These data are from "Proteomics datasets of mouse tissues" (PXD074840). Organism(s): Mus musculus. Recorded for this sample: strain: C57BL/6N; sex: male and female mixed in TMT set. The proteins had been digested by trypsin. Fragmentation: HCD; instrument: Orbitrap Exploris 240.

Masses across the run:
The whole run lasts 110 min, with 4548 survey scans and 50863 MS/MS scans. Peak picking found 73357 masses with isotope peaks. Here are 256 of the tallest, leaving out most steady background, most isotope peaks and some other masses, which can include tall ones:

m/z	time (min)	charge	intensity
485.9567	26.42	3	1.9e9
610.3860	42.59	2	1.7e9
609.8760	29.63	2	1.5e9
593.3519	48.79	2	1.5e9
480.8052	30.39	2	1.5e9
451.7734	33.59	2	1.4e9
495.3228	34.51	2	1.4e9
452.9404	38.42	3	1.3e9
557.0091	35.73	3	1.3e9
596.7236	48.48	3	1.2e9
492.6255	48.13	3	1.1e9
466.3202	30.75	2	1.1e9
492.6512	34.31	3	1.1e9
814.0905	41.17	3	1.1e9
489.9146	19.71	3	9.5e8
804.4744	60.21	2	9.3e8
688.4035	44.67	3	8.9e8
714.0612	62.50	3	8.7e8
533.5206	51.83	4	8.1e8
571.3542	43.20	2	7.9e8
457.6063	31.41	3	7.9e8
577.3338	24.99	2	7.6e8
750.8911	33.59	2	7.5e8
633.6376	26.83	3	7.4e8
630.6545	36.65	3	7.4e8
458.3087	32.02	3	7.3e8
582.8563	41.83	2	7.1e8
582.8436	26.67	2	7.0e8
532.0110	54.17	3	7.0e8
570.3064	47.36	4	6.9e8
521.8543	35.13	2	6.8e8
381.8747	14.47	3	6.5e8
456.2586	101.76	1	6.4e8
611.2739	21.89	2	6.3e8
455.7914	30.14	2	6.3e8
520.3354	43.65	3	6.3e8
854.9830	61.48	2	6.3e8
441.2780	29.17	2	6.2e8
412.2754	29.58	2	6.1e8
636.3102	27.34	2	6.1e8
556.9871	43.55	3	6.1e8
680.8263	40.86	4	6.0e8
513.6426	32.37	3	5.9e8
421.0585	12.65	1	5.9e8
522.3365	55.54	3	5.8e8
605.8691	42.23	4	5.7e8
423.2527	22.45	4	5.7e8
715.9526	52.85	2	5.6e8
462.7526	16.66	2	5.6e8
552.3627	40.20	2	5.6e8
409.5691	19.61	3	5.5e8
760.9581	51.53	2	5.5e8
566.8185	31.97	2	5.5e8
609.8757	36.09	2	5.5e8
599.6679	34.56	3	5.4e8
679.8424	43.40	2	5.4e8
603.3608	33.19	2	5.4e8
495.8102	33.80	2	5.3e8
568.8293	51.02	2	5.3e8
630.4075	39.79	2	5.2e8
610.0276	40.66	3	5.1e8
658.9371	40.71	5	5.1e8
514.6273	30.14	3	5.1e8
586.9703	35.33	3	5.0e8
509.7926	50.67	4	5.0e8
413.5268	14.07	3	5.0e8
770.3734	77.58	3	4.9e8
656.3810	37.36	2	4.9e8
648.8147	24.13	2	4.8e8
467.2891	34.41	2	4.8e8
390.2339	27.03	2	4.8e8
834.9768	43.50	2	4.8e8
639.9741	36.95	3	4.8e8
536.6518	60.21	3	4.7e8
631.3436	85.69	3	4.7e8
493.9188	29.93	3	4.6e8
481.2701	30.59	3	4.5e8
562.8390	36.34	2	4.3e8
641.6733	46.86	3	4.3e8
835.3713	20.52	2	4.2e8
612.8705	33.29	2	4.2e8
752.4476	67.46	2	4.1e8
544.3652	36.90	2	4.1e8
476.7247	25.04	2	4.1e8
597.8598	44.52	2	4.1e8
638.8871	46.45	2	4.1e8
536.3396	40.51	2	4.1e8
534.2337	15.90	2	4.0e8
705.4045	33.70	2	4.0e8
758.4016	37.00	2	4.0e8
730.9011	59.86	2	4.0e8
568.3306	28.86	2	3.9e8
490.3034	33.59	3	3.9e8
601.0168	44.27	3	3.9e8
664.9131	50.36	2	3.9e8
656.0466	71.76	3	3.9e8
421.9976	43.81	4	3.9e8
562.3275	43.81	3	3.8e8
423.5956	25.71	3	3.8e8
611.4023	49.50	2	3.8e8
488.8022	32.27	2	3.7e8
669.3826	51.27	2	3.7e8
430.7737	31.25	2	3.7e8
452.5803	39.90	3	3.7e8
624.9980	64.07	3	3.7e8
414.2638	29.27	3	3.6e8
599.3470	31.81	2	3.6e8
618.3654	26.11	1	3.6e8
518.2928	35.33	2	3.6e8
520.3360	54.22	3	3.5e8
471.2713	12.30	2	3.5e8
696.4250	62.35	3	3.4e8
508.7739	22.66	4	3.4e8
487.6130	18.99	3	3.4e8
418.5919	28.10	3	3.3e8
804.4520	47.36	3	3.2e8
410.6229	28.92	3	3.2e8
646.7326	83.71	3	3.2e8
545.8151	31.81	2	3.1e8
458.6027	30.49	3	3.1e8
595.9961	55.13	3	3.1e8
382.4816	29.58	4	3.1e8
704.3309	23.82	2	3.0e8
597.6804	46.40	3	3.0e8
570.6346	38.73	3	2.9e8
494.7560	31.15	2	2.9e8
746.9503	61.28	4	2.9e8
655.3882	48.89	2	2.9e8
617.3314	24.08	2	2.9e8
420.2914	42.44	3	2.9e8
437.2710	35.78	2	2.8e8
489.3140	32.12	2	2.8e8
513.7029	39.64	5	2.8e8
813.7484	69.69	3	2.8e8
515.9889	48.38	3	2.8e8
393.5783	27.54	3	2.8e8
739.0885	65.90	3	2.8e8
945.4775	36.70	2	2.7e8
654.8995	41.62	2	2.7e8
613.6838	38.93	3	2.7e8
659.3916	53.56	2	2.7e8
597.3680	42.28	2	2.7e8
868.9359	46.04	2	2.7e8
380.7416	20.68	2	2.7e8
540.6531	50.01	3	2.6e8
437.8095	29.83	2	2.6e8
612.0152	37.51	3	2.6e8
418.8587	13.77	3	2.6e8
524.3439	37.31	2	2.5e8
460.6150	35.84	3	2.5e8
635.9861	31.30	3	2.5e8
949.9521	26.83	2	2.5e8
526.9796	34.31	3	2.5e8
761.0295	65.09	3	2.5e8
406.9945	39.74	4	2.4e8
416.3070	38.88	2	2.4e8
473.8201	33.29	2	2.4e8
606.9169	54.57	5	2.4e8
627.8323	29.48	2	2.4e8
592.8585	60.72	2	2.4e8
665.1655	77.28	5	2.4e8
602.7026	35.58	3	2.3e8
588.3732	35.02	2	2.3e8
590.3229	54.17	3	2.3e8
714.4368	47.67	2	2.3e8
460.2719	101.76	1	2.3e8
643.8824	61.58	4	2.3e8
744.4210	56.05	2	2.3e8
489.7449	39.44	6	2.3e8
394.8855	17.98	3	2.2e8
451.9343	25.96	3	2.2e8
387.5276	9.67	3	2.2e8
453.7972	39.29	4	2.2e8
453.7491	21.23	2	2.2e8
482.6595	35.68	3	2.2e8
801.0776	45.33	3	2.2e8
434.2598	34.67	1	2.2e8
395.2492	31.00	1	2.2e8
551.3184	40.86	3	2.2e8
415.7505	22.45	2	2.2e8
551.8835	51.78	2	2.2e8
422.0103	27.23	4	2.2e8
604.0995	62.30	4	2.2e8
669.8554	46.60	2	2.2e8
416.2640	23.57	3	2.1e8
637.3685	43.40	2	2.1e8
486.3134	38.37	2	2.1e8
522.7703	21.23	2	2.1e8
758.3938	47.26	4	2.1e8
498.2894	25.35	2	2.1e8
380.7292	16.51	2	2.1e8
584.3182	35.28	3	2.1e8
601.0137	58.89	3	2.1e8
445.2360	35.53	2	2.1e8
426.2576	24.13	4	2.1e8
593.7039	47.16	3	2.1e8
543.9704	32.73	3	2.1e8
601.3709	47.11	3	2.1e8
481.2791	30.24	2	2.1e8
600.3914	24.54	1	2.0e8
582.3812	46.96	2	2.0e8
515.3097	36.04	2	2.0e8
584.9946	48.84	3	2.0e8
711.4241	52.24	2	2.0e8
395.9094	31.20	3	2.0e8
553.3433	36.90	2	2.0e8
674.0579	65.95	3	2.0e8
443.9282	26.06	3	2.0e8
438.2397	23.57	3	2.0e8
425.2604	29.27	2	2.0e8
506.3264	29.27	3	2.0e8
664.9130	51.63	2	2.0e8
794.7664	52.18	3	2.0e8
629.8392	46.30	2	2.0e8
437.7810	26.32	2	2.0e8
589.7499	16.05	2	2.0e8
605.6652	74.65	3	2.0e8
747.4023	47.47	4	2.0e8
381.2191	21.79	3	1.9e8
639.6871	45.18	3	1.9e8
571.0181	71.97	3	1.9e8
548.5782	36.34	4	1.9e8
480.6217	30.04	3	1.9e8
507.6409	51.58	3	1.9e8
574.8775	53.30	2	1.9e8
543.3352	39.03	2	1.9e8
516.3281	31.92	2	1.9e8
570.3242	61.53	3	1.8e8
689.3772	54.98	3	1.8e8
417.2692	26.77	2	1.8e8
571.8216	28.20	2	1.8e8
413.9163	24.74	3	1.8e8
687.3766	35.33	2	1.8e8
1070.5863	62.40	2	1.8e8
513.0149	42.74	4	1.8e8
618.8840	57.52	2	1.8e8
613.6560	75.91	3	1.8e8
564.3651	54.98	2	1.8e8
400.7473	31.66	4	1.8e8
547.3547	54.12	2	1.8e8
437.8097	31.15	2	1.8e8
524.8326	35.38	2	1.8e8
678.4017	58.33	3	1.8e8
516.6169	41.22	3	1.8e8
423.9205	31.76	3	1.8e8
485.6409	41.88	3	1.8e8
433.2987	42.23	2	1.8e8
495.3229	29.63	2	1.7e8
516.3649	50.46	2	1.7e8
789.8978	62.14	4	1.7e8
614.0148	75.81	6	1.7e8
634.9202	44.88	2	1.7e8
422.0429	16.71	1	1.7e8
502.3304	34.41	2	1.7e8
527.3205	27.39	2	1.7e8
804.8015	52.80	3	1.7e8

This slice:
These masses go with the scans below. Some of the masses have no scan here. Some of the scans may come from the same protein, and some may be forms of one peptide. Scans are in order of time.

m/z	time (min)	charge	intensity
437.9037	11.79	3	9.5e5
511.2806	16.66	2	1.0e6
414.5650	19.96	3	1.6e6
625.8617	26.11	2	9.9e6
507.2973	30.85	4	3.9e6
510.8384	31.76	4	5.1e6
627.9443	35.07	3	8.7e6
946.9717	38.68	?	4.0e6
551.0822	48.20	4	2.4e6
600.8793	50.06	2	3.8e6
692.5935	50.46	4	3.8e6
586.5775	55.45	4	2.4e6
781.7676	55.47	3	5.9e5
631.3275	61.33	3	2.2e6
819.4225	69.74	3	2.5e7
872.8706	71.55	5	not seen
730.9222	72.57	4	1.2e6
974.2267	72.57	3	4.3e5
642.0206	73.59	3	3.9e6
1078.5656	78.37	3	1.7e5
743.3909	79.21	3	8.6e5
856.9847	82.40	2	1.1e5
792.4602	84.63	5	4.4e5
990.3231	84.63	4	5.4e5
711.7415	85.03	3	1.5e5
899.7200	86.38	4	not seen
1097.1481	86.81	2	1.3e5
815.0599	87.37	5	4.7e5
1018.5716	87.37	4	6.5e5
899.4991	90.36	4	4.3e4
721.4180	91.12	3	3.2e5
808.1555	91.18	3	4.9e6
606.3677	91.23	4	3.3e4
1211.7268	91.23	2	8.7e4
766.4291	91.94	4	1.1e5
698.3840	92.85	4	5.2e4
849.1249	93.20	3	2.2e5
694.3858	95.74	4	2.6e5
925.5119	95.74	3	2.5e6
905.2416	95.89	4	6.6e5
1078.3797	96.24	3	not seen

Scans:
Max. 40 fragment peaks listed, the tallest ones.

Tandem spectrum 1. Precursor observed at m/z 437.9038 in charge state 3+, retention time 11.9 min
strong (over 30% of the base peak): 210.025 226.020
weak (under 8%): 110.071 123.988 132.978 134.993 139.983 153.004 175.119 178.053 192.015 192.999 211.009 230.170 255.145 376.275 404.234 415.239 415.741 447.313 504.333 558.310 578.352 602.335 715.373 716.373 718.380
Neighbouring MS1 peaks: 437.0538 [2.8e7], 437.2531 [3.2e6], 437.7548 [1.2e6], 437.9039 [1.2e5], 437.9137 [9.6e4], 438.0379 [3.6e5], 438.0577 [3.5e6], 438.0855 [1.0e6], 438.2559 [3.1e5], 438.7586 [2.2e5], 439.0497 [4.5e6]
Candidate peptides: none found

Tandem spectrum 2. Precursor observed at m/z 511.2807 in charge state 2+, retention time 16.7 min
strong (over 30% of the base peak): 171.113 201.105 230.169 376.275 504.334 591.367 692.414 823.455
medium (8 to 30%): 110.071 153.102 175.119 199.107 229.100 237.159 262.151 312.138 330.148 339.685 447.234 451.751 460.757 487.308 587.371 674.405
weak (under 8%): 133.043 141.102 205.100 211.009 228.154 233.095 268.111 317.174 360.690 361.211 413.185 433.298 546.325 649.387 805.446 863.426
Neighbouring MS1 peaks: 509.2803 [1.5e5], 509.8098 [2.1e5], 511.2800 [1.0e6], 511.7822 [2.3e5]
Candidate peptides:
  TPMTSQK(+229.16) (99%)
Assignments:
y4 692.414
y3 591.367
y1 376.275
y5 823.455
tag ion 230.169
a2 171.113
y2 504.334
internal PM-CO 201.105
b2 199.107
y2-NH3 487.308
internal PM 229.100
b3 330.148
b3-H2O 312.138
y6-H2O^2 451.751
y4-H2O 674.405
y6^2 460.757
y5-H2O 805.446
internal MT 233.095
internal MT-CO 205.100
b4-H2O 413.185

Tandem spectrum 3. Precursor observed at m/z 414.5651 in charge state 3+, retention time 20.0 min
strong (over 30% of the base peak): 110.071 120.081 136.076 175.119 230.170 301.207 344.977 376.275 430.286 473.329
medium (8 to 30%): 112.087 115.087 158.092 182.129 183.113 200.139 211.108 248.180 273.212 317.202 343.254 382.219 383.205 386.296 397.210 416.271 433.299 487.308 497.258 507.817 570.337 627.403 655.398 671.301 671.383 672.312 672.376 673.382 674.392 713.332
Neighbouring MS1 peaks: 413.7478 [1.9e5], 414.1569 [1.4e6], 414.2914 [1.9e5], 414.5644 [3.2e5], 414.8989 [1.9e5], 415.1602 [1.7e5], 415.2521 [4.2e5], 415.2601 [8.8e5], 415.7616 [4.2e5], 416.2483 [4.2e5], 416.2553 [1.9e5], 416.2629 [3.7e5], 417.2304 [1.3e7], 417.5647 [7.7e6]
Candidate peptides:
  (+229.16)-SVLSEGHQR (99%)
Assignments:
y1 175.119
tag ion 230.170
H immonium 110.071
y1-NH3 158.092
b2 416.271
R-NH3 immonium 112.087
b1 317.202
y4 497.258
y6 713.332

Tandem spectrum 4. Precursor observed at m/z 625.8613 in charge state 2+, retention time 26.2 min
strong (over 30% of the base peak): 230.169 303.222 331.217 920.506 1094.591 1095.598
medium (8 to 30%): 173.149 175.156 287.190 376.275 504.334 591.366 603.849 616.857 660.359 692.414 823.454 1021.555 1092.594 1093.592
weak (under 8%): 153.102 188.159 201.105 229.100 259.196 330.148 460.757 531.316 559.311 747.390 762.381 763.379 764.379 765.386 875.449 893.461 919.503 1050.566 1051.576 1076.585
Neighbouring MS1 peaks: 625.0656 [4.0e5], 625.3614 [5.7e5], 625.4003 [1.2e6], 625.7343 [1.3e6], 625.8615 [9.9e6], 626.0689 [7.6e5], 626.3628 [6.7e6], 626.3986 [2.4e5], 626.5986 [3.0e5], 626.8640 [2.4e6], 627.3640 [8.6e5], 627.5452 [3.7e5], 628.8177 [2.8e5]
Compared with scan 2, the neutral mass is about 229.16 Da heavier. Shared peaks include that scan's y1, y2, y3, y4, y5 and y6^2. Shifted by that mass: scan 2's b3 to 559.311.
Candidate peptides:
  (+229.16)-TPMTSQK(+229.16) (99%)
Assignments:
y6 920.506
tag ion 230.169
b1 331.217
a1 303.222
y4 692.414
y1 376.275
y3 591.366
y2 504.334
parent-H2O^2 616.857
y5 823.454
b4 660.359
internal PM-CO 201.105
y6^2 460.757
b3 559.311
internal PM 229.100
b5 747.390
b6 875.449
internal PMT 330.148
a3 531.316

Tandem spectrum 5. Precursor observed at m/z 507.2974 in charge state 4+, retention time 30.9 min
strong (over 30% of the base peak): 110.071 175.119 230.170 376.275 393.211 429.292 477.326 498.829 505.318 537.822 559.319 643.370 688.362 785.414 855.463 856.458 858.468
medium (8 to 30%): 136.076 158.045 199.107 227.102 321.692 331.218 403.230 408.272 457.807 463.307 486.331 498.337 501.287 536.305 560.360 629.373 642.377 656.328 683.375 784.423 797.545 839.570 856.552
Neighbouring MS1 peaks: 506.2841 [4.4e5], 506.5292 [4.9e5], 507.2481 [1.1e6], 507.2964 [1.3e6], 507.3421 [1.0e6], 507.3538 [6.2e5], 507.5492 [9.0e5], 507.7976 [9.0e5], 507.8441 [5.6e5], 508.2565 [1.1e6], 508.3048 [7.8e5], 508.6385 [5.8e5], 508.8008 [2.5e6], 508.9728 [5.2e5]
Candidate peptides:
  (+229.16)-VK(+229.16)EVC(+57.02)PNVHEK(+229.16) (99%)
Assignments:
H immonium 110.071
tag ion 230.170
b7^2 643.370
y1 376.275
y2 505.318
b5^2 537.822
b4^2 457.807
y3 642.377
y3^2 321.692
b3^2 408.272

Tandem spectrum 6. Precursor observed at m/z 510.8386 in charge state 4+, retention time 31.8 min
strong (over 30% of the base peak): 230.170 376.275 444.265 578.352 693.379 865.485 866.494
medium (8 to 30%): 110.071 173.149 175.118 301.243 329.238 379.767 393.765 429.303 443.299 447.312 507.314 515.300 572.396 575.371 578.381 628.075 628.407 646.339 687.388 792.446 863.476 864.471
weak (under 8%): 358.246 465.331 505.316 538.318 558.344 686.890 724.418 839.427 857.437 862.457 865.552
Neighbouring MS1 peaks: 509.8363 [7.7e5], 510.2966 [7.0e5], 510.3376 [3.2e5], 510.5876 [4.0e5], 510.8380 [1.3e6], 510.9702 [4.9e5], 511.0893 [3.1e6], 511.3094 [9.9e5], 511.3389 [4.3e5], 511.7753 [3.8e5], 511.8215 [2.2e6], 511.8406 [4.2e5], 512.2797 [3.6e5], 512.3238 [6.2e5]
Candidate peptides:
  (+229.16)-K(+229.16)QAVPEK(+229.16)PVK(+229.16) (90%)
Assignments:
tag ion 230.170
y1 376.275
y6^2 578.381
b3^2 393.765
y3 572.396
b4^2 443.299
y4^2 465.331
b2^2 358.246

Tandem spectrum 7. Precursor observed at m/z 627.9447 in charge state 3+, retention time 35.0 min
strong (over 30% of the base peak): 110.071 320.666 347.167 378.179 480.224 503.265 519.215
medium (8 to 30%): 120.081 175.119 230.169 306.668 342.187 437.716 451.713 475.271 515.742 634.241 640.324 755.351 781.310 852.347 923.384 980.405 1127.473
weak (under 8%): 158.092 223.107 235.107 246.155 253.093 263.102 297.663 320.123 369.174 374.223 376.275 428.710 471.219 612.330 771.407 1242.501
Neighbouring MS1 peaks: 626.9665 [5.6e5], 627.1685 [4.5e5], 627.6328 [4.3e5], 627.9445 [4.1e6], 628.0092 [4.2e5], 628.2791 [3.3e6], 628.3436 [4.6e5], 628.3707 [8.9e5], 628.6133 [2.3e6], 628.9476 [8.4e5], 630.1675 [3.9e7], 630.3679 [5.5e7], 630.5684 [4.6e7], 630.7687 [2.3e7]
Candidate peptides:
  (+229.16)-SGEHDFGAAFDGDGDR (99%)
Assignments:
b5^2 378.179
H immonium 110.071
b3 503.265
b7^2 480.224
b4^2 320.666
y5 519.215
y3 347.167
y1 175.119
y10 980.405
F immonium 120.081
y8 852.347
y7 781.310
y6 634.241
a3 475.271
b5 755.351
tag ion 230.169
y11 1127.473
b8^2 515.742
b6^2 451.713
y9 923.384
b4 640.324
b5-H2O^2 369.174
b7-H2O^2 471.219
internal HD 253.093
b2 374.223
internal DF-CO 235.107
y1-NH3 158.092
a4 612.330
y12 1242.501
internal DF 263.102
internal DFG 320.123

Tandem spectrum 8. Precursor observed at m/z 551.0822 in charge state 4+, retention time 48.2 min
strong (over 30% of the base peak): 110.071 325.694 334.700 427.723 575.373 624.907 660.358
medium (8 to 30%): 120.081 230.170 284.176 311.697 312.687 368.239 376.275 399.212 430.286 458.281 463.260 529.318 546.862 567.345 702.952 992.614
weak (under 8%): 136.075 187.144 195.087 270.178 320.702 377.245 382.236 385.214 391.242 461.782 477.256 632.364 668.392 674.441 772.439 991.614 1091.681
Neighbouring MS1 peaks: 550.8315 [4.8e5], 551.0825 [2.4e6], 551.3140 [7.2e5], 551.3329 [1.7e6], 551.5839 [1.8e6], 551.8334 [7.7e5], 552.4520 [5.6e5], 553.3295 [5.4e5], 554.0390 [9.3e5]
Candidate peptides:
  (+229.16)-IDAMHGVVGPYVK(+229.16)K(+229.16) (99%)
Assignments:
H immonium 110.071
b6^2 427.723
b4 660.358
y6^2 575.373
y7^2 624.907
b3 529.318
b5^2 399.212
y5^2 546.862
y9^2 702.952
a2 430.286
b2 458.281
tag ion 230.170
y1 376.275
a4 632.364
b7^2 477.256
y8^2 674.441
Y immonium 136.075
internal HG 195.087

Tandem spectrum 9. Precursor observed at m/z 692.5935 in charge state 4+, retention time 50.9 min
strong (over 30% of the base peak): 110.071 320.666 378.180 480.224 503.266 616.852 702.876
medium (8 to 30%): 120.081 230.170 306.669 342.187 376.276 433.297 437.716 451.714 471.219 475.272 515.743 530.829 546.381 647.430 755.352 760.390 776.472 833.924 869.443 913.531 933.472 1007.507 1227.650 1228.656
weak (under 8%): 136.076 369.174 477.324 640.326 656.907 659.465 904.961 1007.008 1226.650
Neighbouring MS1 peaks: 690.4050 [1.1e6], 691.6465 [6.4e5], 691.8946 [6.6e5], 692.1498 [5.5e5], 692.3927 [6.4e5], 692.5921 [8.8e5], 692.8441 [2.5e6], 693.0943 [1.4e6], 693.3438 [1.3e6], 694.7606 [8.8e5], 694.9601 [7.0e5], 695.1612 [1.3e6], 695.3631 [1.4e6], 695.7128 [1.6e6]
Relative to scan 7, this peptide measures about 885.53 Da heavier. Shared peaks include that scan's b3, b4, b4^2, b5, b5^2, b6^2, b7^2 and b8^2.
Candidate peptides:
  (+229.16)-SGEHDFGAAFDGDGDRNMILGK(+229.16) (99%)
Assignments:
b5^2 378.180
H immonium 110.071
b7^2 480.224
b3 503.266
y9^2 616.852
y11^2 702.876
b4^2 320.666
tag ion 230.170
b8^2 515.743
y13^2 833.924
F immonium 120.081
y14^2 869.443
y1 376.276
y3 546.381
y16^2 933.472
y2 433.297
y12^2 760.390
b6^2 451.714
y7^2 530.829
b5 755.352
y17^2 iso1 1007.507
b7-H2O^2 471.219
a3 475.272
y15^2 904.961
b5-H2O^2 369.174
b4 640.326
y17^2 1007.008
y4 659.465

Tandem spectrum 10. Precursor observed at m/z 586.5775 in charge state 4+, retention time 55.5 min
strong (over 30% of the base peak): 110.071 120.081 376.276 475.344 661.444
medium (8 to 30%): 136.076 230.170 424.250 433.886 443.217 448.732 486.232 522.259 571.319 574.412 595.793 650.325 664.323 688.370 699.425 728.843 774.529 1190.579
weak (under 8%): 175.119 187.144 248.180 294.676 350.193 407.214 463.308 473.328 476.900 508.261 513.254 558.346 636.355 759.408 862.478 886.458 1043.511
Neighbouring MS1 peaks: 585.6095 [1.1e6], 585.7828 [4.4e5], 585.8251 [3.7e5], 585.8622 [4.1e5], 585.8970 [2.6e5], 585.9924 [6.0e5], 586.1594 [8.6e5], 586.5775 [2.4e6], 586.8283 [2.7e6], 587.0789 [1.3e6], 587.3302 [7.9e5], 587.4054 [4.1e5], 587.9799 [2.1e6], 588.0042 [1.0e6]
Candidate peptides:
  (+229.16)-GHFQNTEFHELISVVK(+229.16) (99%)
Assignments:
H immonium 110.071
y1 376.276
F immonium 120.081
y2 475.344
y4 661.444
b7^2 522.259
b2 424.250
tag ion 230.170
b10^3 486.232
b8^2 595.793
b9^3 443.217
b10^2 728.843
y3 574.412
b9^2 664.323
y5 774.529
b8 1190.579
b3 571.319
b6-H2O^2 448.732
b4^2 350.193
b7 1043.511
b7-H2O^2 513.254
b5^2 407.214

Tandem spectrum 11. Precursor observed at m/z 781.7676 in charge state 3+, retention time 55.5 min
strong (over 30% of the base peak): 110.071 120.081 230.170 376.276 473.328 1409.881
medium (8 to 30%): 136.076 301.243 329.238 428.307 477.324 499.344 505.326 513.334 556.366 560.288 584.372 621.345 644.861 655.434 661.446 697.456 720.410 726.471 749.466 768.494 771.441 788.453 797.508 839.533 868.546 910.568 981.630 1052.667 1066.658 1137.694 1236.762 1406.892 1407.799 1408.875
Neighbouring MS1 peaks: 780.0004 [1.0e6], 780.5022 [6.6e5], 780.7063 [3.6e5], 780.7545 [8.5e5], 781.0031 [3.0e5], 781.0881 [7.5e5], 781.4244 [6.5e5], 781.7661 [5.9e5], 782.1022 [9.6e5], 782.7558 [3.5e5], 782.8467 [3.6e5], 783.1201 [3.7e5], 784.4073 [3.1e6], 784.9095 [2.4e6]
Candidate peptides:
  (+229.16)-GHFQNTEFHELISVVK(+229.16) (60%)
  something unlisted (40%)
Assignments:
tag ion 230.170
y1 376.276
H immonium 110.071
F immonium 120.081
y4 661.446

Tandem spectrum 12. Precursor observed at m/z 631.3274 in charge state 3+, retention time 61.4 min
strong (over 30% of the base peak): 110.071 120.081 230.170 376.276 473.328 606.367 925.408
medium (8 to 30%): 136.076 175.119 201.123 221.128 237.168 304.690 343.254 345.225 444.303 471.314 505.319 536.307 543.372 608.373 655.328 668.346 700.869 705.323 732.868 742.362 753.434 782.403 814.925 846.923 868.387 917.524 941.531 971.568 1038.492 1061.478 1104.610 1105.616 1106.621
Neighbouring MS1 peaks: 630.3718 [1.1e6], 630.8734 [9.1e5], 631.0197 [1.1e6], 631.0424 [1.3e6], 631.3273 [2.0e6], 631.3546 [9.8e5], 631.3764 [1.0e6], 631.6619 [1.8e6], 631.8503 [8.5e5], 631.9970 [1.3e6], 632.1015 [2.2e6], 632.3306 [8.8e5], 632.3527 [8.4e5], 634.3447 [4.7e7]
Candidate peptides:
  (+229.16)-WC(+57.02)EYGLTFTEK(+229.16) (99%)
Assignments:
F immonium 120.081
y1 376.276
tag ion 230.170
b5 925.408
y3 606.367
b3 705.323
y2 505.319
Y immonium 136.076
y4 753.434
b4 868.387
b6 1038.492

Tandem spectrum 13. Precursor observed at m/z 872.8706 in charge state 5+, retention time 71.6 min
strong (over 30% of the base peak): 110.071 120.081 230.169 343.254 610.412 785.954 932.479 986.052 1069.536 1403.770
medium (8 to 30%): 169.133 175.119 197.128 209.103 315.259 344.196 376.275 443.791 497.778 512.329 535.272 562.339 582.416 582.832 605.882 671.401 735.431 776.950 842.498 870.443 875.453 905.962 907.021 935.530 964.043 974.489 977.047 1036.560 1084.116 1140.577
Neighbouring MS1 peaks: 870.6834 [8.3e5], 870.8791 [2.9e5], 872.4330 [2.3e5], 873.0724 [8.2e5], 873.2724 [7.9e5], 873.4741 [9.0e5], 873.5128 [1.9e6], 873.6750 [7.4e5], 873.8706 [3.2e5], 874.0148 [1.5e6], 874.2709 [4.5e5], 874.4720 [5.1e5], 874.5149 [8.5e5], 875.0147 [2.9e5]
Candidate peptides:
  (+229.16)-DAIK(+229.16)PNLMQTLEGTPVFVHAGPFANIAHGNSSIIADR (99%)
Assignments:
H immonium 110.071
y9 932.479
b14^2 986.052
tag ion 230.169
F immonium 120.081
b10^2 785.954
y10 1069.536
b9^2 735.431
b12^2 907.021
y1 175.119
y11 1140.577
b13^2 935.530
b8^2 671.401
y18^2 905.962
y17^2 870.443
b10-H2O^2 776.950
b4^2 443.791
y19^2 974.489
b7^2 605.882
b11^2 842.498
y10^2 535.272
b14-H2O^2 977.047
internal PV 197.128
internal PV-CO 169.133
b16^2 1084.116
y8 875.453
b25^3 1036.560
internal HA 209.103
internal PVF 344.196

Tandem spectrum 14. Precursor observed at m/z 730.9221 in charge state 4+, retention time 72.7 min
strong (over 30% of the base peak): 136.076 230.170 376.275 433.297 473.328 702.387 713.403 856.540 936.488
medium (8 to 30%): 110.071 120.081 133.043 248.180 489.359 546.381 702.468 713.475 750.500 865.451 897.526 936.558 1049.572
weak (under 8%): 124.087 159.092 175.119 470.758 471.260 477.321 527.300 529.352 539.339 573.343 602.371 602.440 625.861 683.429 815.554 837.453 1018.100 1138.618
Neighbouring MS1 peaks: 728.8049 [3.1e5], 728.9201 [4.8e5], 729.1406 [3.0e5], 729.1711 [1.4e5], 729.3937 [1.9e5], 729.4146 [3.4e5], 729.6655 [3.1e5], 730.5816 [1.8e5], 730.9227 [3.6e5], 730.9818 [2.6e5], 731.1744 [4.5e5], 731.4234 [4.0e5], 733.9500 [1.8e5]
Candidate peptides:
  (+229.16)-TIEEYAIC(+57.02)PDLK(+229.16)VDLGVLGK(+229.16) (99%)
Assignments:
b6 936.488
y2 433.297
Y immonium 136.076
y12^2 856.540
tag ion 230.170
b4 702.387
y1 376.275
b5 865.451
y3 546.381
b7 1049.572
C(cam) immonium 133.043
y10^2 750.500
y5 702.468
y13^2 936.558
internal PDLK(+229.16)VD 897.526
b3 573.343
y6 815.554
y3-NH3 529.352
a5 837.453
internal PDLK(+229.16) 683.429
b16^2 1138.618

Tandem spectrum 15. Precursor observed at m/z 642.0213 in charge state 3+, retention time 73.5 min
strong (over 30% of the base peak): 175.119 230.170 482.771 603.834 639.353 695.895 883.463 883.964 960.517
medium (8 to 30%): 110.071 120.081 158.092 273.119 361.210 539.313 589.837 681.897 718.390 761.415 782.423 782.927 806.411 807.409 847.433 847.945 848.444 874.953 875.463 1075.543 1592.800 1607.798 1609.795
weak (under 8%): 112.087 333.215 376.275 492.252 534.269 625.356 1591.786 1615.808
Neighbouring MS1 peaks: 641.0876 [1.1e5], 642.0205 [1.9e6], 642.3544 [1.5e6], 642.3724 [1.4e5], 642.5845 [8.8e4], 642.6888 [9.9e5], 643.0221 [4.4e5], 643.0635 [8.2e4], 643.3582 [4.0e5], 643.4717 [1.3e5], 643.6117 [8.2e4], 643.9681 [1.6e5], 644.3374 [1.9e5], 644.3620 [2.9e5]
Candidate peptides:
  (+229.16)-MMK(+229.16)DLEALMLDR (99%)
Assignments:
y1 175.119
b4^2 482.771
b7^2 639.353
b6^2 603.834
tag ion 230.170
b8^2 695.895
y8 960.517
y6 718.390
b11^2 875.463
b9^2 761.415
b1 361.210
y2-NH3 273.119
b5^2 539.313
y1-NH3 158.092
y7 847.433
y9 1075.543
y11^2 iso1 782.927
y11^2 782.423
a1 333.215
y4 534.269
R-NH3 immonium 112.087
b2 492.252

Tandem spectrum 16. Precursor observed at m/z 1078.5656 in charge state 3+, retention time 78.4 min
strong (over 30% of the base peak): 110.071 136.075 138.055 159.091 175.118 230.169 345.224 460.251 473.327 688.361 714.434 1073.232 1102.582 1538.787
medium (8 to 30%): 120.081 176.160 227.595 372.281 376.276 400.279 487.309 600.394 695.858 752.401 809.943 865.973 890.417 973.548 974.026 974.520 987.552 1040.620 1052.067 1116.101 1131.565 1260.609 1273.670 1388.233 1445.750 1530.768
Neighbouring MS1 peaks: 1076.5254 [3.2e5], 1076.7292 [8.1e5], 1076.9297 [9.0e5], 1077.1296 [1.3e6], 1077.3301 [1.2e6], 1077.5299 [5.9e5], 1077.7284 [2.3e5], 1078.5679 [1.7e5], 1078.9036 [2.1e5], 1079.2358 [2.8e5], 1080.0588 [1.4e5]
Candidate peptides:
  (+229.16)-GISLNMEQWSQLK(+229.16)EQISDIDDAVR (99%)
Assignments:
y3 345.224
tag ion 230.169
y4 460.251
y1 175.118
y6 688.361
b5 714.434
W immonium 159.091
b8 1102.582
b4 600.394
b13^2 987.552
b3 487.309
b7 974.520
a2 372.281
b18^2 1273.670
y10 1131.565
b2 400.279
y13^2 865.973
b14^2 1052.067
y8 890.417
y11 1260.609
b15^2 1116.101

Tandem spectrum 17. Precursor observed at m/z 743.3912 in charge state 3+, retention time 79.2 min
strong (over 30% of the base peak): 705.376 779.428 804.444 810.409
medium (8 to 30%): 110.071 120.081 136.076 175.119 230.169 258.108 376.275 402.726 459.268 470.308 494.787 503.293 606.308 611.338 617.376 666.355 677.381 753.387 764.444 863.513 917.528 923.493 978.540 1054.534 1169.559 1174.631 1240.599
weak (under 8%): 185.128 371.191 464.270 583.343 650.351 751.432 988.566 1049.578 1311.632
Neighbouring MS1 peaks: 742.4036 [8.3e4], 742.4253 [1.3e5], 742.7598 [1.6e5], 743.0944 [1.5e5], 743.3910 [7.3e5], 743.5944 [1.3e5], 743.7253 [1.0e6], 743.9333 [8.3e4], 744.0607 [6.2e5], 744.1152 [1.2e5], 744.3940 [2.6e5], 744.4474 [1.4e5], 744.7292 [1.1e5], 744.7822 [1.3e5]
Candidate peptides:
  (+229.16)-FDGGVVIAADMLGSYGSLAR (99%)
Assignments:
b6 804.444
b5 705.376
y8 810.409
y1 175.119
y9 923.493
b7 917.528
F immonium 120.081
b4 606.308
b10 1174.631
Y immonium 136.076
y7 753.387
tag ion 230.169
a5 677.381
y5 503.293
y10 1054.534
internal AAD 258.108
y11 1169.559
y12 1240.599
y6 666.355
internal IA 185.128
internal IAAD 371.191
a2 464.270
b8 988.566
y13 1311.632

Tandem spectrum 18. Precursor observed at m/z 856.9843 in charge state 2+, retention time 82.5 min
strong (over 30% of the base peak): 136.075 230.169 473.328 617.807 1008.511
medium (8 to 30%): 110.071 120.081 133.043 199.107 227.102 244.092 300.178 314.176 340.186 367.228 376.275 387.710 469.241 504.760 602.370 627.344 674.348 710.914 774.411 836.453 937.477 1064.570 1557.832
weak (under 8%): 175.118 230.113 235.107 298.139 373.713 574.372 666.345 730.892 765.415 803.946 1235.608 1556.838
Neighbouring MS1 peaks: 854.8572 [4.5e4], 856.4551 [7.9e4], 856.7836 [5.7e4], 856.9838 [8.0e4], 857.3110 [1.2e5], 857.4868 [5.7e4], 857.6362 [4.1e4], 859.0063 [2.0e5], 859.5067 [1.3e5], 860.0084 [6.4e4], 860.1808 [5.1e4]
Candidate peptides:
  (+229.16)-FYMTEAIQLIVR (60%)
  something unlisted (40%)
Assignments:
Y immonium 136.075
tag ion 230.169
F immonium 120.081
y1 175.118

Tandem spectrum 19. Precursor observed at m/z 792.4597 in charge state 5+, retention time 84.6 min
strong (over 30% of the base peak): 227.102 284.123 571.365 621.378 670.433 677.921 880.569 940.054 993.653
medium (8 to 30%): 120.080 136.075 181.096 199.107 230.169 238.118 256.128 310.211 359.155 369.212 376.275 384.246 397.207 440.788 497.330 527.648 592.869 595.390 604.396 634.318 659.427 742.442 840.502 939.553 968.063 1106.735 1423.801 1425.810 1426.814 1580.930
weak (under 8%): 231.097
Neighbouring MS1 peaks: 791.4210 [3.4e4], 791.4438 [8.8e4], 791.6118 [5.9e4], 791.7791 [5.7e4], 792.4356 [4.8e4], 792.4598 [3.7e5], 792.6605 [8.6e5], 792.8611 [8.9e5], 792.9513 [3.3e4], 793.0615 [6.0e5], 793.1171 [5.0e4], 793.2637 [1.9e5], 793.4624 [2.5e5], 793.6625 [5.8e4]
Candidate peptides:
  (+229.16)-LLDVPILLTEQYPEGLGPTVPELGAQGIRPVSK(+229.16) (99%)
Assignments:
b4 670.433
b6 880.569
y11^2 677.921
b7 993.653
y10^2 621.378
b3 571.365
internal PE 227.102
internal PEG 284.123
y16^2 iso1 940.054
y17^2 968.063
y13^3 527.648
b8 1106.735
y12^2 742.442
internal PT 199.107
y16^2 939.553
internal GPT-H2O 238.118
y13 1580.930
y4 659.427
internal LGPT 369.212
y14^2 840.502
internal PEGL 397.207
internal PT-H2O 181.096
internal TEQ 359.155
tag ion 230.169
internal GPT 256.128
y1 376.275
y9^2 592.869
Y immonium 136.075
y6^3 310.211
internal TE 231.097

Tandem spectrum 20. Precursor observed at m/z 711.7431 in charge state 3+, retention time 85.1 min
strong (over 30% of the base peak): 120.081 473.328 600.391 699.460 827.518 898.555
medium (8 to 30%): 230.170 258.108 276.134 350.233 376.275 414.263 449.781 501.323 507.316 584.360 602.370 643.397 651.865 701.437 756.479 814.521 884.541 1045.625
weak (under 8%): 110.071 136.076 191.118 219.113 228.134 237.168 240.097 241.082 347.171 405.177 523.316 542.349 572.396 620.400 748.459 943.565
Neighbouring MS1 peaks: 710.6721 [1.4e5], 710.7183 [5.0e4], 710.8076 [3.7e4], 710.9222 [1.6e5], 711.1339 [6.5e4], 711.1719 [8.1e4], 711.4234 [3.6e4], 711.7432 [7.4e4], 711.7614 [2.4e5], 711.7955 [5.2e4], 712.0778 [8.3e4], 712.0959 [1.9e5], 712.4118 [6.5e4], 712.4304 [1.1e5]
Candidate peptides:
  (+229.16)-AIQTLQMELQQIMK(+229.16) (90%)
Assignments:
y1 376.275
tag ion 230.170
y2 507.316
b4 643.397
b6 884.541
b5 756.479
y3 620.400
y4 748.459
b3 542.349

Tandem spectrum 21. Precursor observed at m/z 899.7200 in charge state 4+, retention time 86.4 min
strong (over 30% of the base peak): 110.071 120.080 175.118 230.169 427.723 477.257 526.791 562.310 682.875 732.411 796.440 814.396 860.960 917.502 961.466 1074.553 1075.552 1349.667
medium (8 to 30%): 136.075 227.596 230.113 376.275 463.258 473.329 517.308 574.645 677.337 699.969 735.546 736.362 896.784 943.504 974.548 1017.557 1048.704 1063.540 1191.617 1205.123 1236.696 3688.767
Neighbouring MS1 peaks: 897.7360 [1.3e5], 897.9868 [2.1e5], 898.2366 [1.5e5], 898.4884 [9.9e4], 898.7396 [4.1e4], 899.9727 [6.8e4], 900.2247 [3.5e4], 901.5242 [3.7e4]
Candidate peptides:
  (+229.16)-DFAISK(+229.16)EDVQELLSC(+57.02)TNIIFHC(+57.02)AATVR (99%)
Assignments:
F immonium 120.080
b12^2 917.502
tag ion 230.169
b11^2 860.960
H immonium 110.071
y8 961.466
b10^2 796.440
y1 175.118
b8^2 682.875
y9 iso1 1075.552
y7 814.396
b9^2 732.411
y9 1074.553
b17^2 1205.123
y6 677.337
y5 517.308
b14^2 1017.557

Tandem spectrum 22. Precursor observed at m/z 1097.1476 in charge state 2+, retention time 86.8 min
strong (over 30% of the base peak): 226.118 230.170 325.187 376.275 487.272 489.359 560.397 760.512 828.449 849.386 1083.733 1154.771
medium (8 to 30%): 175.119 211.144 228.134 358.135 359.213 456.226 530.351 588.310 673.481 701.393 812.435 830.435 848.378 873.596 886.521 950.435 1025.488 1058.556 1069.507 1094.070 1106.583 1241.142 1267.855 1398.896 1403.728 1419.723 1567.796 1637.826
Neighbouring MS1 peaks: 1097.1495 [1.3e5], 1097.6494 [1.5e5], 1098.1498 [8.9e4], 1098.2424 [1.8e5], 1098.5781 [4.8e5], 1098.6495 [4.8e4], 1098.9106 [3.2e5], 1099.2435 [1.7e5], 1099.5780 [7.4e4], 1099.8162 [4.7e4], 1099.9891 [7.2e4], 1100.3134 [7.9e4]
Candidate peptides:
  INQDPQVMLAPLISIALK(+229.16) (99%)
Assignments:
y8 1083.733
tag ion 230.170
internal PQV 325.187
y3 560.397
y5 760.512
y1 376.275
y9 1154.771
y2 489.359
internal PQVM 456.226
y11 1398.896
y4 673.481
b2 228.134
y6 873.596
y10 1267.855
internal NQD 358.135

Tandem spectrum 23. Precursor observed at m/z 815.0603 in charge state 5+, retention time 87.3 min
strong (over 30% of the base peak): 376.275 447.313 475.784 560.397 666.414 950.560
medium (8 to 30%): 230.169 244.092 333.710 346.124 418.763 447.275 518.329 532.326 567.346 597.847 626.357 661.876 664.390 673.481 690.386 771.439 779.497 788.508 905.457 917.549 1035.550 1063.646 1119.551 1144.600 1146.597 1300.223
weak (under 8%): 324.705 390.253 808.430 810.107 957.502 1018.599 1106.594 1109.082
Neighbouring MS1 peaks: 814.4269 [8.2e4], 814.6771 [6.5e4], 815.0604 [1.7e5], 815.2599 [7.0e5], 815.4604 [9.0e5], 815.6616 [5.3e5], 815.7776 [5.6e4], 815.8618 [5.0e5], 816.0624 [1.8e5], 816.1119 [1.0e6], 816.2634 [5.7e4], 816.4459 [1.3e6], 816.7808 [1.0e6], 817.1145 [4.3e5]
Candidate peptides:
  (+229.16)-HVTVIGGGLMGAGIAQVAAATGHTVVLVDQTEDILAK(+229.16) (99%)
Assignments:
y2 447.313
y3 560.397
b8^2 475.784
y1 376.275
b8 950.560
b4 666.414
b9^2 532.326
b13^2 690.386
b9 1063.646
y5 788.508
b5 779.497
b11^2 626.357
tag ion 230.169
y4 673.481
b3 567.346
b12^2 661.876
b7^2 447.275
y6 917.549
b10^2 597.847
internal TED 346.124
internal DQ 244.092
b4^2 333.710
b6^2 418.763
b5^2 390.253
b4-H2O^2 324.705
y7 1018.599

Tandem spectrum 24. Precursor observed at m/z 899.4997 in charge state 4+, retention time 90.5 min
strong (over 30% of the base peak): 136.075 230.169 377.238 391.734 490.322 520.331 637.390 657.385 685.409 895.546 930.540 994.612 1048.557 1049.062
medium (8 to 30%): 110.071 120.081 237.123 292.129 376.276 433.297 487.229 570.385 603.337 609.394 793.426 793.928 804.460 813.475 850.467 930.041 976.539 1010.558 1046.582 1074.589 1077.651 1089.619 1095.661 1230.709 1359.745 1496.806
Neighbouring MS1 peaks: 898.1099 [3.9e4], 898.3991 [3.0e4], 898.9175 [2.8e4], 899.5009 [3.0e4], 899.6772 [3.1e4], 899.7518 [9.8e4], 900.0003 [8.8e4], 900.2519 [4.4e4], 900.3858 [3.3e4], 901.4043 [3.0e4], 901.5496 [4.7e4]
Candidate peptides:
  (+229.16)-INIDPLVTYQLPFNQLHEALELFHSGK(+229.16) (99%)
Assignments:
b4 685.409
Y immonium 136.075
b6 895.546
tag ion 230.169
y16^2 iso1 1049.062
y3 520.331
b7 994.612
y4 657.385
y16^2 1048.557
F immonium 120.081
H immonium 110.071
y5 804.460
y7 1046.582
y11 1496.806
b3 570.385
b8-H2O 1077.651
internal PFNQ 487.229
y2 433.297
y1 376.276
y10 1359.745
internal YQ 292.129
b8 1095.661
y9 1230.709

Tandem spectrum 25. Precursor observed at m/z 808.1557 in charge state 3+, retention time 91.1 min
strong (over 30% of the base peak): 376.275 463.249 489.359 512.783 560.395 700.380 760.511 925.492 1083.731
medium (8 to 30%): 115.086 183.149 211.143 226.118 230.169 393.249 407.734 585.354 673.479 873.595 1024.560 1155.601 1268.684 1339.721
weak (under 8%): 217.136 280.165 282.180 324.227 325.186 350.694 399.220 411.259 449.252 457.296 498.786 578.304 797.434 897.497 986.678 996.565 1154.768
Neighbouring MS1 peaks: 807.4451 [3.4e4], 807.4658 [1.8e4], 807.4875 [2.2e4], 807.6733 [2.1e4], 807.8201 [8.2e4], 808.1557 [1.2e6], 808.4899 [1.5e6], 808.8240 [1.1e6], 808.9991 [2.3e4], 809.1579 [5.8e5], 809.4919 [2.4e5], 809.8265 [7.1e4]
Against scan 22, this peptide measures about 229.16 Da heavier. The peaks in common include scan 22's y1, y2, y3, y4, y5, y6, y8 and y9. Moved by the same mass: scan 22's b2 to 457.296.
Candidate peptides:
  (+229.16)-INQDPQVMLAPLISIALK(+229.16) (99%)
Assignments:
b4 700.380
b6 925.492
y3 560.395
y5 760.511
y1 376.275
y2 489.359
y8 1083.731
internal PL 211.143
b7 1024.560
internal PQ 226.118
internal PL-CO 183.149
b8 1155.601
b10 1339.721
y4 673.479
y6 873.595
b9 1268.684
tag ion 230.169
b3 585.354
internal PLI 324.227
b5 797.434
internal PLIS 411.259
a7 996.565
y9 1154.768
a6 897.497
internal PQV 325.186
internal LAP 282.180
y7 986.678
b2 457.296

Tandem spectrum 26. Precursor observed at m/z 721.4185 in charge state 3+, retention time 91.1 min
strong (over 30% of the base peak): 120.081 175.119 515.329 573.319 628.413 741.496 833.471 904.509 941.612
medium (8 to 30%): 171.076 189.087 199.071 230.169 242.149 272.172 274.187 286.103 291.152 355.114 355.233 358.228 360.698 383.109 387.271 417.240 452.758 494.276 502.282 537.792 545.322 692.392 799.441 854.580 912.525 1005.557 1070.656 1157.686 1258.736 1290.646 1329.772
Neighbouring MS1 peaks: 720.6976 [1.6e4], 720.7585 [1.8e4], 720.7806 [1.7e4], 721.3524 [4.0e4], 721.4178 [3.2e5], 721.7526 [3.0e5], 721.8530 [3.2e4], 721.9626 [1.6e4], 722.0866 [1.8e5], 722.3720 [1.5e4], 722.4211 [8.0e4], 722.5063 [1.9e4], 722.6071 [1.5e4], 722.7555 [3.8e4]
Candidate peptides:
  (+229.16)-QSGAFLATSESLILQLVR (99%)
Assignments:
b4 573.319
b6 833.471
F immonium 120.081
y5 628.413
y6 741.496
y1 175.119
b7 904.509
y8 941.612
y4 515.329
y10 1157.686
y7 854.580
y9 1070.656
b8 1005.557
y2 274.187
b3 502.282
y3 387.271
tag ion 230.169
y11 1258.736
internal LQ 242.149
b11-H2O 1290.646
b1 358.228
internal TS-H2O 171.076
a4 545.322
internal ILQ 355.233
internal TS 189.087
y12 1329.772

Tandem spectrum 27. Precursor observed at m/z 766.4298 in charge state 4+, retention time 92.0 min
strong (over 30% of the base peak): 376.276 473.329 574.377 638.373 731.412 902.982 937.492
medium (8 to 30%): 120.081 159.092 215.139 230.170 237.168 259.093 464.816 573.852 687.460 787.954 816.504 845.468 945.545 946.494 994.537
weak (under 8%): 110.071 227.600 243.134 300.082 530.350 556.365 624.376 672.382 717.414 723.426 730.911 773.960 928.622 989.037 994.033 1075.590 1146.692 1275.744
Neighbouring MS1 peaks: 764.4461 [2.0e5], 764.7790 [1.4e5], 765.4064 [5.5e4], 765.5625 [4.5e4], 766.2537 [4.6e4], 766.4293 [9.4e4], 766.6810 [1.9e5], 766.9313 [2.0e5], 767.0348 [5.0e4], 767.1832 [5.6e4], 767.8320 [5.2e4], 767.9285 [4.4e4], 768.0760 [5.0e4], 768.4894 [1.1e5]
Candidate peptides:
  (+229.16)-K(+229.16)IIDSMEWLDDSIIEEITPK(+229.16) (99%)
Assignments:
y2 473.329
b7^2 638.373
b8^2 731.412
b12-H2O^2 937.492
y3 574.377
y1 376.276
b11^2 902.982
b12^2 946.494
b9^2 787.954
b10^2 845.468
W immonium 159.092
b13-H2O^2 iso1 994.537
y4 687.460
tag ion 230.170
b4^2 464.816
y2^2 237.168
internal EE 259.093
y6 945.545
y5 816.504
internal IT 215.139
b6^2 573.852
b7 1275.744
internal IE 243.134
b13-H2O^2 994.033
b6 1146.692
y3-H2O 556.365
b4 928.622

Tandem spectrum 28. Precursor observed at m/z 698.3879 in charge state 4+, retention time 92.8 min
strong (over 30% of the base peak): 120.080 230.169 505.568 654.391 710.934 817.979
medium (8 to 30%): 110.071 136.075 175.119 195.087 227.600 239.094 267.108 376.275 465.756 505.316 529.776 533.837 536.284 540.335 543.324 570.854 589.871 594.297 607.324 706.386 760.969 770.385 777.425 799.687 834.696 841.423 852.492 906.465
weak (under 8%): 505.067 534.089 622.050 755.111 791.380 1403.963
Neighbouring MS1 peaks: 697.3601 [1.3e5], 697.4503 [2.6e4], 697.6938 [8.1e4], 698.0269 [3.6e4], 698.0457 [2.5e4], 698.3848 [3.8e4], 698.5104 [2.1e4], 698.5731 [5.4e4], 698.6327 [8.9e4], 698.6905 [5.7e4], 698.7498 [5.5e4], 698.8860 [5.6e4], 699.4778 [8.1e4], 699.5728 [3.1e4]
Candidate peptides:
  (+229.16)-FK(+229.16)PFTVEIVDSVEAYATM(+15.99)LR (90%)
Assignments:
b7^2 654.391
F immonium 120.080
b8^2 710.934
b10^2 817.979
tag ion 230.169
b11-H2O^2 852.492
Y immonium 136.075
y7-CH4SO 777.425
y8-CH4SO 906.465
b5^2 540.335
y6 770.385
y4 536.284
y6-CH4SO 706.386
y1 175.119
b6^2 589.871
y5-CH4SO 543.324
y7 841.423
y5 607.324

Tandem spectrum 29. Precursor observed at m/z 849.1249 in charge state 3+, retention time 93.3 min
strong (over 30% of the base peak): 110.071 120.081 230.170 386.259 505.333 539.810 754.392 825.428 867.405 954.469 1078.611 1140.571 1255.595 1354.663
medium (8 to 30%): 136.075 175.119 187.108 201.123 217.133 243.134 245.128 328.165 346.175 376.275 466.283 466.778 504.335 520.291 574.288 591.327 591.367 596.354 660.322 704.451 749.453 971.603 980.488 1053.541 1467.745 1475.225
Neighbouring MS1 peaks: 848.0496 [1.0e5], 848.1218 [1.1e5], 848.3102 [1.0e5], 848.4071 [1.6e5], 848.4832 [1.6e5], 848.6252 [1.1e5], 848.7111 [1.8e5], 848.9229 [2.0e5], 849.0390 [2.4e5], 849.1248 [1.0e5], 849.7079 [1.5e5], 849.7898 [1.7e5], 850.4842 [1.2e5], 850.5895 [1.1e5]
Candidate peptides:
  FK(+229.16)PFTVEIVDSVEAYATMLR (99%)
Assignments:
tag ion 230.170
F immonium 120.081
y8 954.469
b2 505.333
y7 825.428
y11 1255.595
y10 1140.571
y12 1354.663
b7^2 539.810
b7 1078.611
y6 754.392
internal PFT 346.175
y1 175.119
b8^2 596.354
internal PFT-H2O 328.165
internal PF-CO 217.133
internal PF 245.128
y5 591.327
y9 1053.541
b6-H2O^2 466.283
Y immonium 136.075
internal TV 201.123
y13 1467.745
internal SV 187.108
y4 520.291
internal PFTVE 574.288
internal EI 243.134
b4 749.453
b6-NH3^2 466.778

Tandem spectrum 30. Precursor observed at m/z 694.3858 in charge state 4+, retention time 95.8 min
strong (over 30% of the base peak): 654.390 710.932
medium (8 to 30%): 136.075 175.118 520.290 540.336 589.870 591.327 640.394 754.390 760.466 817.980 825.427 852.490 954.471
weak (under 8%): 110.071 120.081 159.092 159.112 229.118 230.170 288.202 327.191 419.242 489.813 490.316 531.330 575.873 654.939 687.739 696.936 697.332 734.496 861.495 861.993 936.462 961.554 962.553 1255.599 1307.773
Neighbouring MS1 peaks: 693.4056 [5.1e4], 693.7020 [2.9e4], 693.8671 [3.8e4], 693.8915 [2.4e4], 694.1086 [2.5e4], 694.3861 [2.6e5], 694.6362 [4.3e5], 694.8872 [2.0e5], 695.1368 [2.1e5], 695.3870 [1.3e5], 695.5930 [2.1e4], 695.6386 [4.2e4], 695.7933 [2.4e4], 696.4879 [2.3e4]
Relative to scan 29, this peptide measures about 229.16 Da heavier. Shared peaks include scan 29's y1, y4, y5, y6, y7, y8 and y11. Moved by the same mass, divided by the ion's charge: that scan's b2 to 734.496, b7 to 1307.773, b7^2 to 654.390, b8^2 to 710.932.
Candidate peptides:
  (+229.16)-FK(+229.16)PFTVEIVDSVEAYATMLR (99%)
Assignments:
b7^2 654.390
b8^2 710.932
b5^2 540.336
b10^2 817.980
b6^2 589.870
y8 954.471
y6 754.390
Y immonium 136.075
y7 825.427
y5 591.327
b9^2 760.466
b11-H2O^2 852.490
y4 520.290
y1 175.118
F immonium 120.081
b11^2 iso1 861.993
b11^2 861.495
tag ion 230.170
b5-H2O^2 531.330
y11 1255.599
y3 419.242
b2 734.496
internal VE 229.118
y2 288.202
y8-H2O 936.462
b4^2 iso1 490.316
b7 1307.773
b4^2 489.813

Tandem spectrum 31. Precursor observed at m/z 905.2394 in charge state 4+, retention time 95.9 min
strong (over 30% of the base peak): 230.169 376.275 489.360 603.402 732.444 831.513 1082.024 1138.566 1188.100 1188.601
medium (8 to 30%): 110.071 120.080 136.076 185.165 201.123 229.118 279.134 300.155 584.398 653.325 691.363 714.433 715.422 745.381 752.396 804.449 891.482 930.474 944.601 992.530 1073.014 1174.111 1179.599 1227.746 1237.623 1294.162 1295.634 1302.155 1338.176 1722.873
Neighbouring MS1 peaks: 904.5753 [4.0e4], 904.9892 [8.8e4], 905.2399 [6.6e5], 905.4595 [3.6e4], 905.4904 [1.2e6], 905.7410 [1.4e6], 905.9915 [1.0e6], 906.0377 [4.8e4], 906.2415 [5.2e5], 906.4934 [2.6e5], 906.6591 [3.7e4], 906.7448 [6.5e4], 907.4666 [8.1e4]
Candidate peptides:
  (+229.16)-TLSC(+57.02)LSTSTDAASVVHSTDLVVEAIVENLK(+229.16) (99%)
Assignments:
b21^2 iso1 1188.601
b19^2 1082.024
b20^2 1138.566
y1 376.275
y4 732.444
y5 831.513
b21^2 1188.100
y3 603.402
y2 489.360
tag ion 230.169
H immonium 110.071
internal DL 229.118
b5 804.449
b4 691.363
b23^2 1302.155
b15 1722.873
internal LS 201.123
b19-H2O^2 1073.014
y4-H2O 714.433
y6 944.601
b16^2 930.474
b10 1295.634
b7 992.530
b6 891.482
internal VEA 300.155
y4-NH3 715.422

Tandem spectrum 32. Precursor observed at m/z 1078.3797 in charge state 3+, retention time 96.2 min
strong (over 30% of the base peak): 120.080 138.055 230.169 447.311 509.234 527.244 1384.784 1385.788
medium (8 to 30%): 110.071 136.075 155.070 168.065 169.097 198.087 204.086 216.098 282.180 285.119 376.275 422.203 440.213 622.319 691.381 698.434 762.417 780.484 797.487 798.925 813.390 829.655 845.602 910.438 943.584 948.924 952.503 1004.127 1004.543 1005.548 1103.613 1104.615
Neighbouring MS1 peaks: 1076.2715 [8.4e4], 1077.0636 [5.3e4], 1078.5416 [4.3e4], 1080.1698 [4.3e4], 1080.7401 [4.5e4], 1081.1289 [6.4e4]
Candidate peptides: not identified

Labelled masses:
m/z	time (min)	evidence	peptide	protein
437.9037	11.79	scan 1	unknown	-
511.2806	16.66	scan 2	TPMTSQK(+229.16)	Hadh
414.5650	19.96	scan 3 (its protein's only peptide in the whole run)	(+229.16)-SVLSEGHQR	Ciao1 (rests on one peptide)
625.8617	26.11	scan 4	(+229.16)-TPMTSQK(+229.16)	Hadh
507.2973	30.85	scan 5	(+229.16)-VK(+229.16)EVC(+57.02)PNVHEK(+229.16)	Far2
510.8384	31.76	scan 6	(+229.16)-K(+229.16)QAVPEK(+229.16)PVK(+229.16)	Sub1
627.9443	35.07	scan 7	(+229.16)-SGEHDFGAAFDGDGDR	Pgm1
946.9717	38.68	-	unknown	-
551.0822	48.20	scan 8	(+229.16)-IDAMHGVVGPYVK(+229.16)K(+229.16)	Pgm1
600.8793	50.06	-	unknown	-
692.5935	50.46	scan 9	(+229.16)-SGEHDFGAAFDGDGDRNMILGK(+229.16)	Pgm1
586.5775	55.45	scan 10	(+229.16)-GHFQNTEFHELISVVK(+229.16)	Rbbp9
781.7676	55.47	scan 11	(+229.16)-GHFQNTEFHELISVVK(+229.16) (uncertain)	Rbbp9, if the peptide is right
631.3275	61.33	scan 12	(+229.16)-WC(+57.02)EYGLTFTEK(+229.16)	Vdac2
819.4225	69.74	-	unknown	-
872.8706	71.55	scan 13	(+229.16)-DAIK(+229.16)PNLMQTLEGTPVFVHAGPFANIAHGNSSIIADR	Mthfd1
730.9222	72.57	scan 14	(+229.16)-TIEEYAIC(+57.02)PDLK(+229.16)VDLGVLGK(+229.16)	Pgm1
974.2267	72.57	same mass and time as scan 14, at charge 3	(+229.16)-TIEEYAIC(+57.02)PDLK(+229.16)VDLGVLGK(+229.16)	Pgm1
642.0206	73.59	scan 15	(+229.16)-MMK(+229.16)DLEALMLDR	Pgm1
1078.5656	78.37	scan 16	(+229.16)-GISLNMEQWSQLK(+229.16)EQISDIDDAVR	Sub1
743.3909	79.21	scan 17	(+229.16)-FDGGVVIAADMLGSYGSLAR	Psmb4
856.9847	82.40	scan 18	(+229.16)-FYMTEAIQLIVR (uncertain)	Pgm1, if the peptide is right
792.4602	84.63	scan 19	(+229.16)-LLDVPILLTEQYPEGLGPTVPELGAQGIRPVSK(+229.16)	Isoc2a
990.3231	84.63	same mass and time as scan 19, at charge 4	(+229.16)-LLDVPILLTEQYPEGLGPTVPELGAQGIRPVSK(+229.16)	Isoc2a
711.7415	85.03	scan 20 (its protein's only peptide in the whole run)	(+229.16)-AIQTLQMELQQIMK(+229.16)	Gfpt2 (rests on one peptide)
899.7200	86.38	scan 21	(+229.16)-DFAISK(+229.16)EDVQELLSC(+57.02)TNIIFHC(+57.02)AATVR	Far2
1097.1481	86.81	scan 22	INQDPQVMLAPLISIALK(+229.16)	Pgm1
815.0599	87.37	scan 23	(+229.16)-HVTVIGGGLMGAGIAQVAAATGHTVVLVDQTEDILAK(+229.16)	Hadh
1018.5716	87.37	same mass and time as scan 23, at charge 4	(+229.16)-HVTVIGGGLMGAGIAQVAAATGHTVVLVDQTEDILAK(+229.16)	Hadh
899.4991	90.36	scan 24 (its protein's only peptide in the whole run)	(+229.16)-INIDPLVTYQLPFNQLHEALELFHSGK(+229.16)	Adh6a (rests on one peptide)
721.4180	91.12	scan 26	(+229.16)-QSGAFLATSESLILQLVR	Isoc2a
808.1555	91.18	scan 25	(+229.16)-INQDPQVMLAPLISIALK(+229.16)	Pgm1
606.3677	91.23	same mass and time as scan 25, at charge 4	(+229.16)-INQDPQVMLAPLISIALK(+229.16)	Pgm1
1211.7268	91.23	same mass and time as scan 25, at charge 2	(+229.16)-INQDPQVMLAPLISIALK(+229.16)	Pgm1
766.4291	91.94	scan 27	(+229.16)-K(+229.16)IIDSMEWLDDSIIEEITPK(+229.16)	Far2
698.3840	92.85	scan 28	(+229.16)-FK(+229.16)PFTVEIVDSVEAYATM(+15.99)LR	Pgm1
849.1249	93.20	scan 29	FK(+229.16)PFTVEIVDSVEAYATMLR	Pgm1
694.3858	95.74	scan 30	(+229.16)-FK(+229.16)PFTVEIVDSVEAYATMLR	Pgm1
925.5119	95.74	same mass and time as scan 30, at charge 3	(+229.16)-FK(+229.16)PFTVEIVDSVEAYATMLR	Pgm1
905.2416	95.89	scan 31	(+229.16)-TLSC(+57.02)LSTSTDAASVVHSTDLVVEAIVENLK(+229.16)	Hadh
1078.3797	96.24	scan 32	unknown	-

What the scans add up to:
- Scans 2, 4, 23 and 31: 3 peptides of Hydroxyacyl-coenzyme A dehydrogenase, mitochondrial (Hadh, Q61425). These scans cover residues 29-65, 96-125 and 186-192 of its 314 residues.
- Scans 5, 21 and 27: 3 peptides of Fatty acyl-CoA reductase 2 (Far2, Q7TNT2). These scans cover residues 68-78, 90-116 and 176-195 of its 515 residues.
- Scans 6 and 16: 2 peptides of Activated RNA polymerase II transcriptional coactivator p15 (Sub1, P11031). These scans cover residues 29-38 and 102-125 of its 127 residues.
- Scans 7, 8, 9, 14, 15, 22, 25, 28, 29 and 30: 7 peptides of Phosphoglucomutase-1 (Pgm1, Q9D0F9). These scans cover residues 153-172, 181-200, 222-235, 278-299, 441-452 and 528-545 of its 562 residues. Scan 18 may belong here too.
- Scans 19 and 26: 2 peptides of Isochorismatase domain-containing protein 2A (Isoc2a, P85094). These scans cover residues 50-82 and 153-170 of its 206 residues.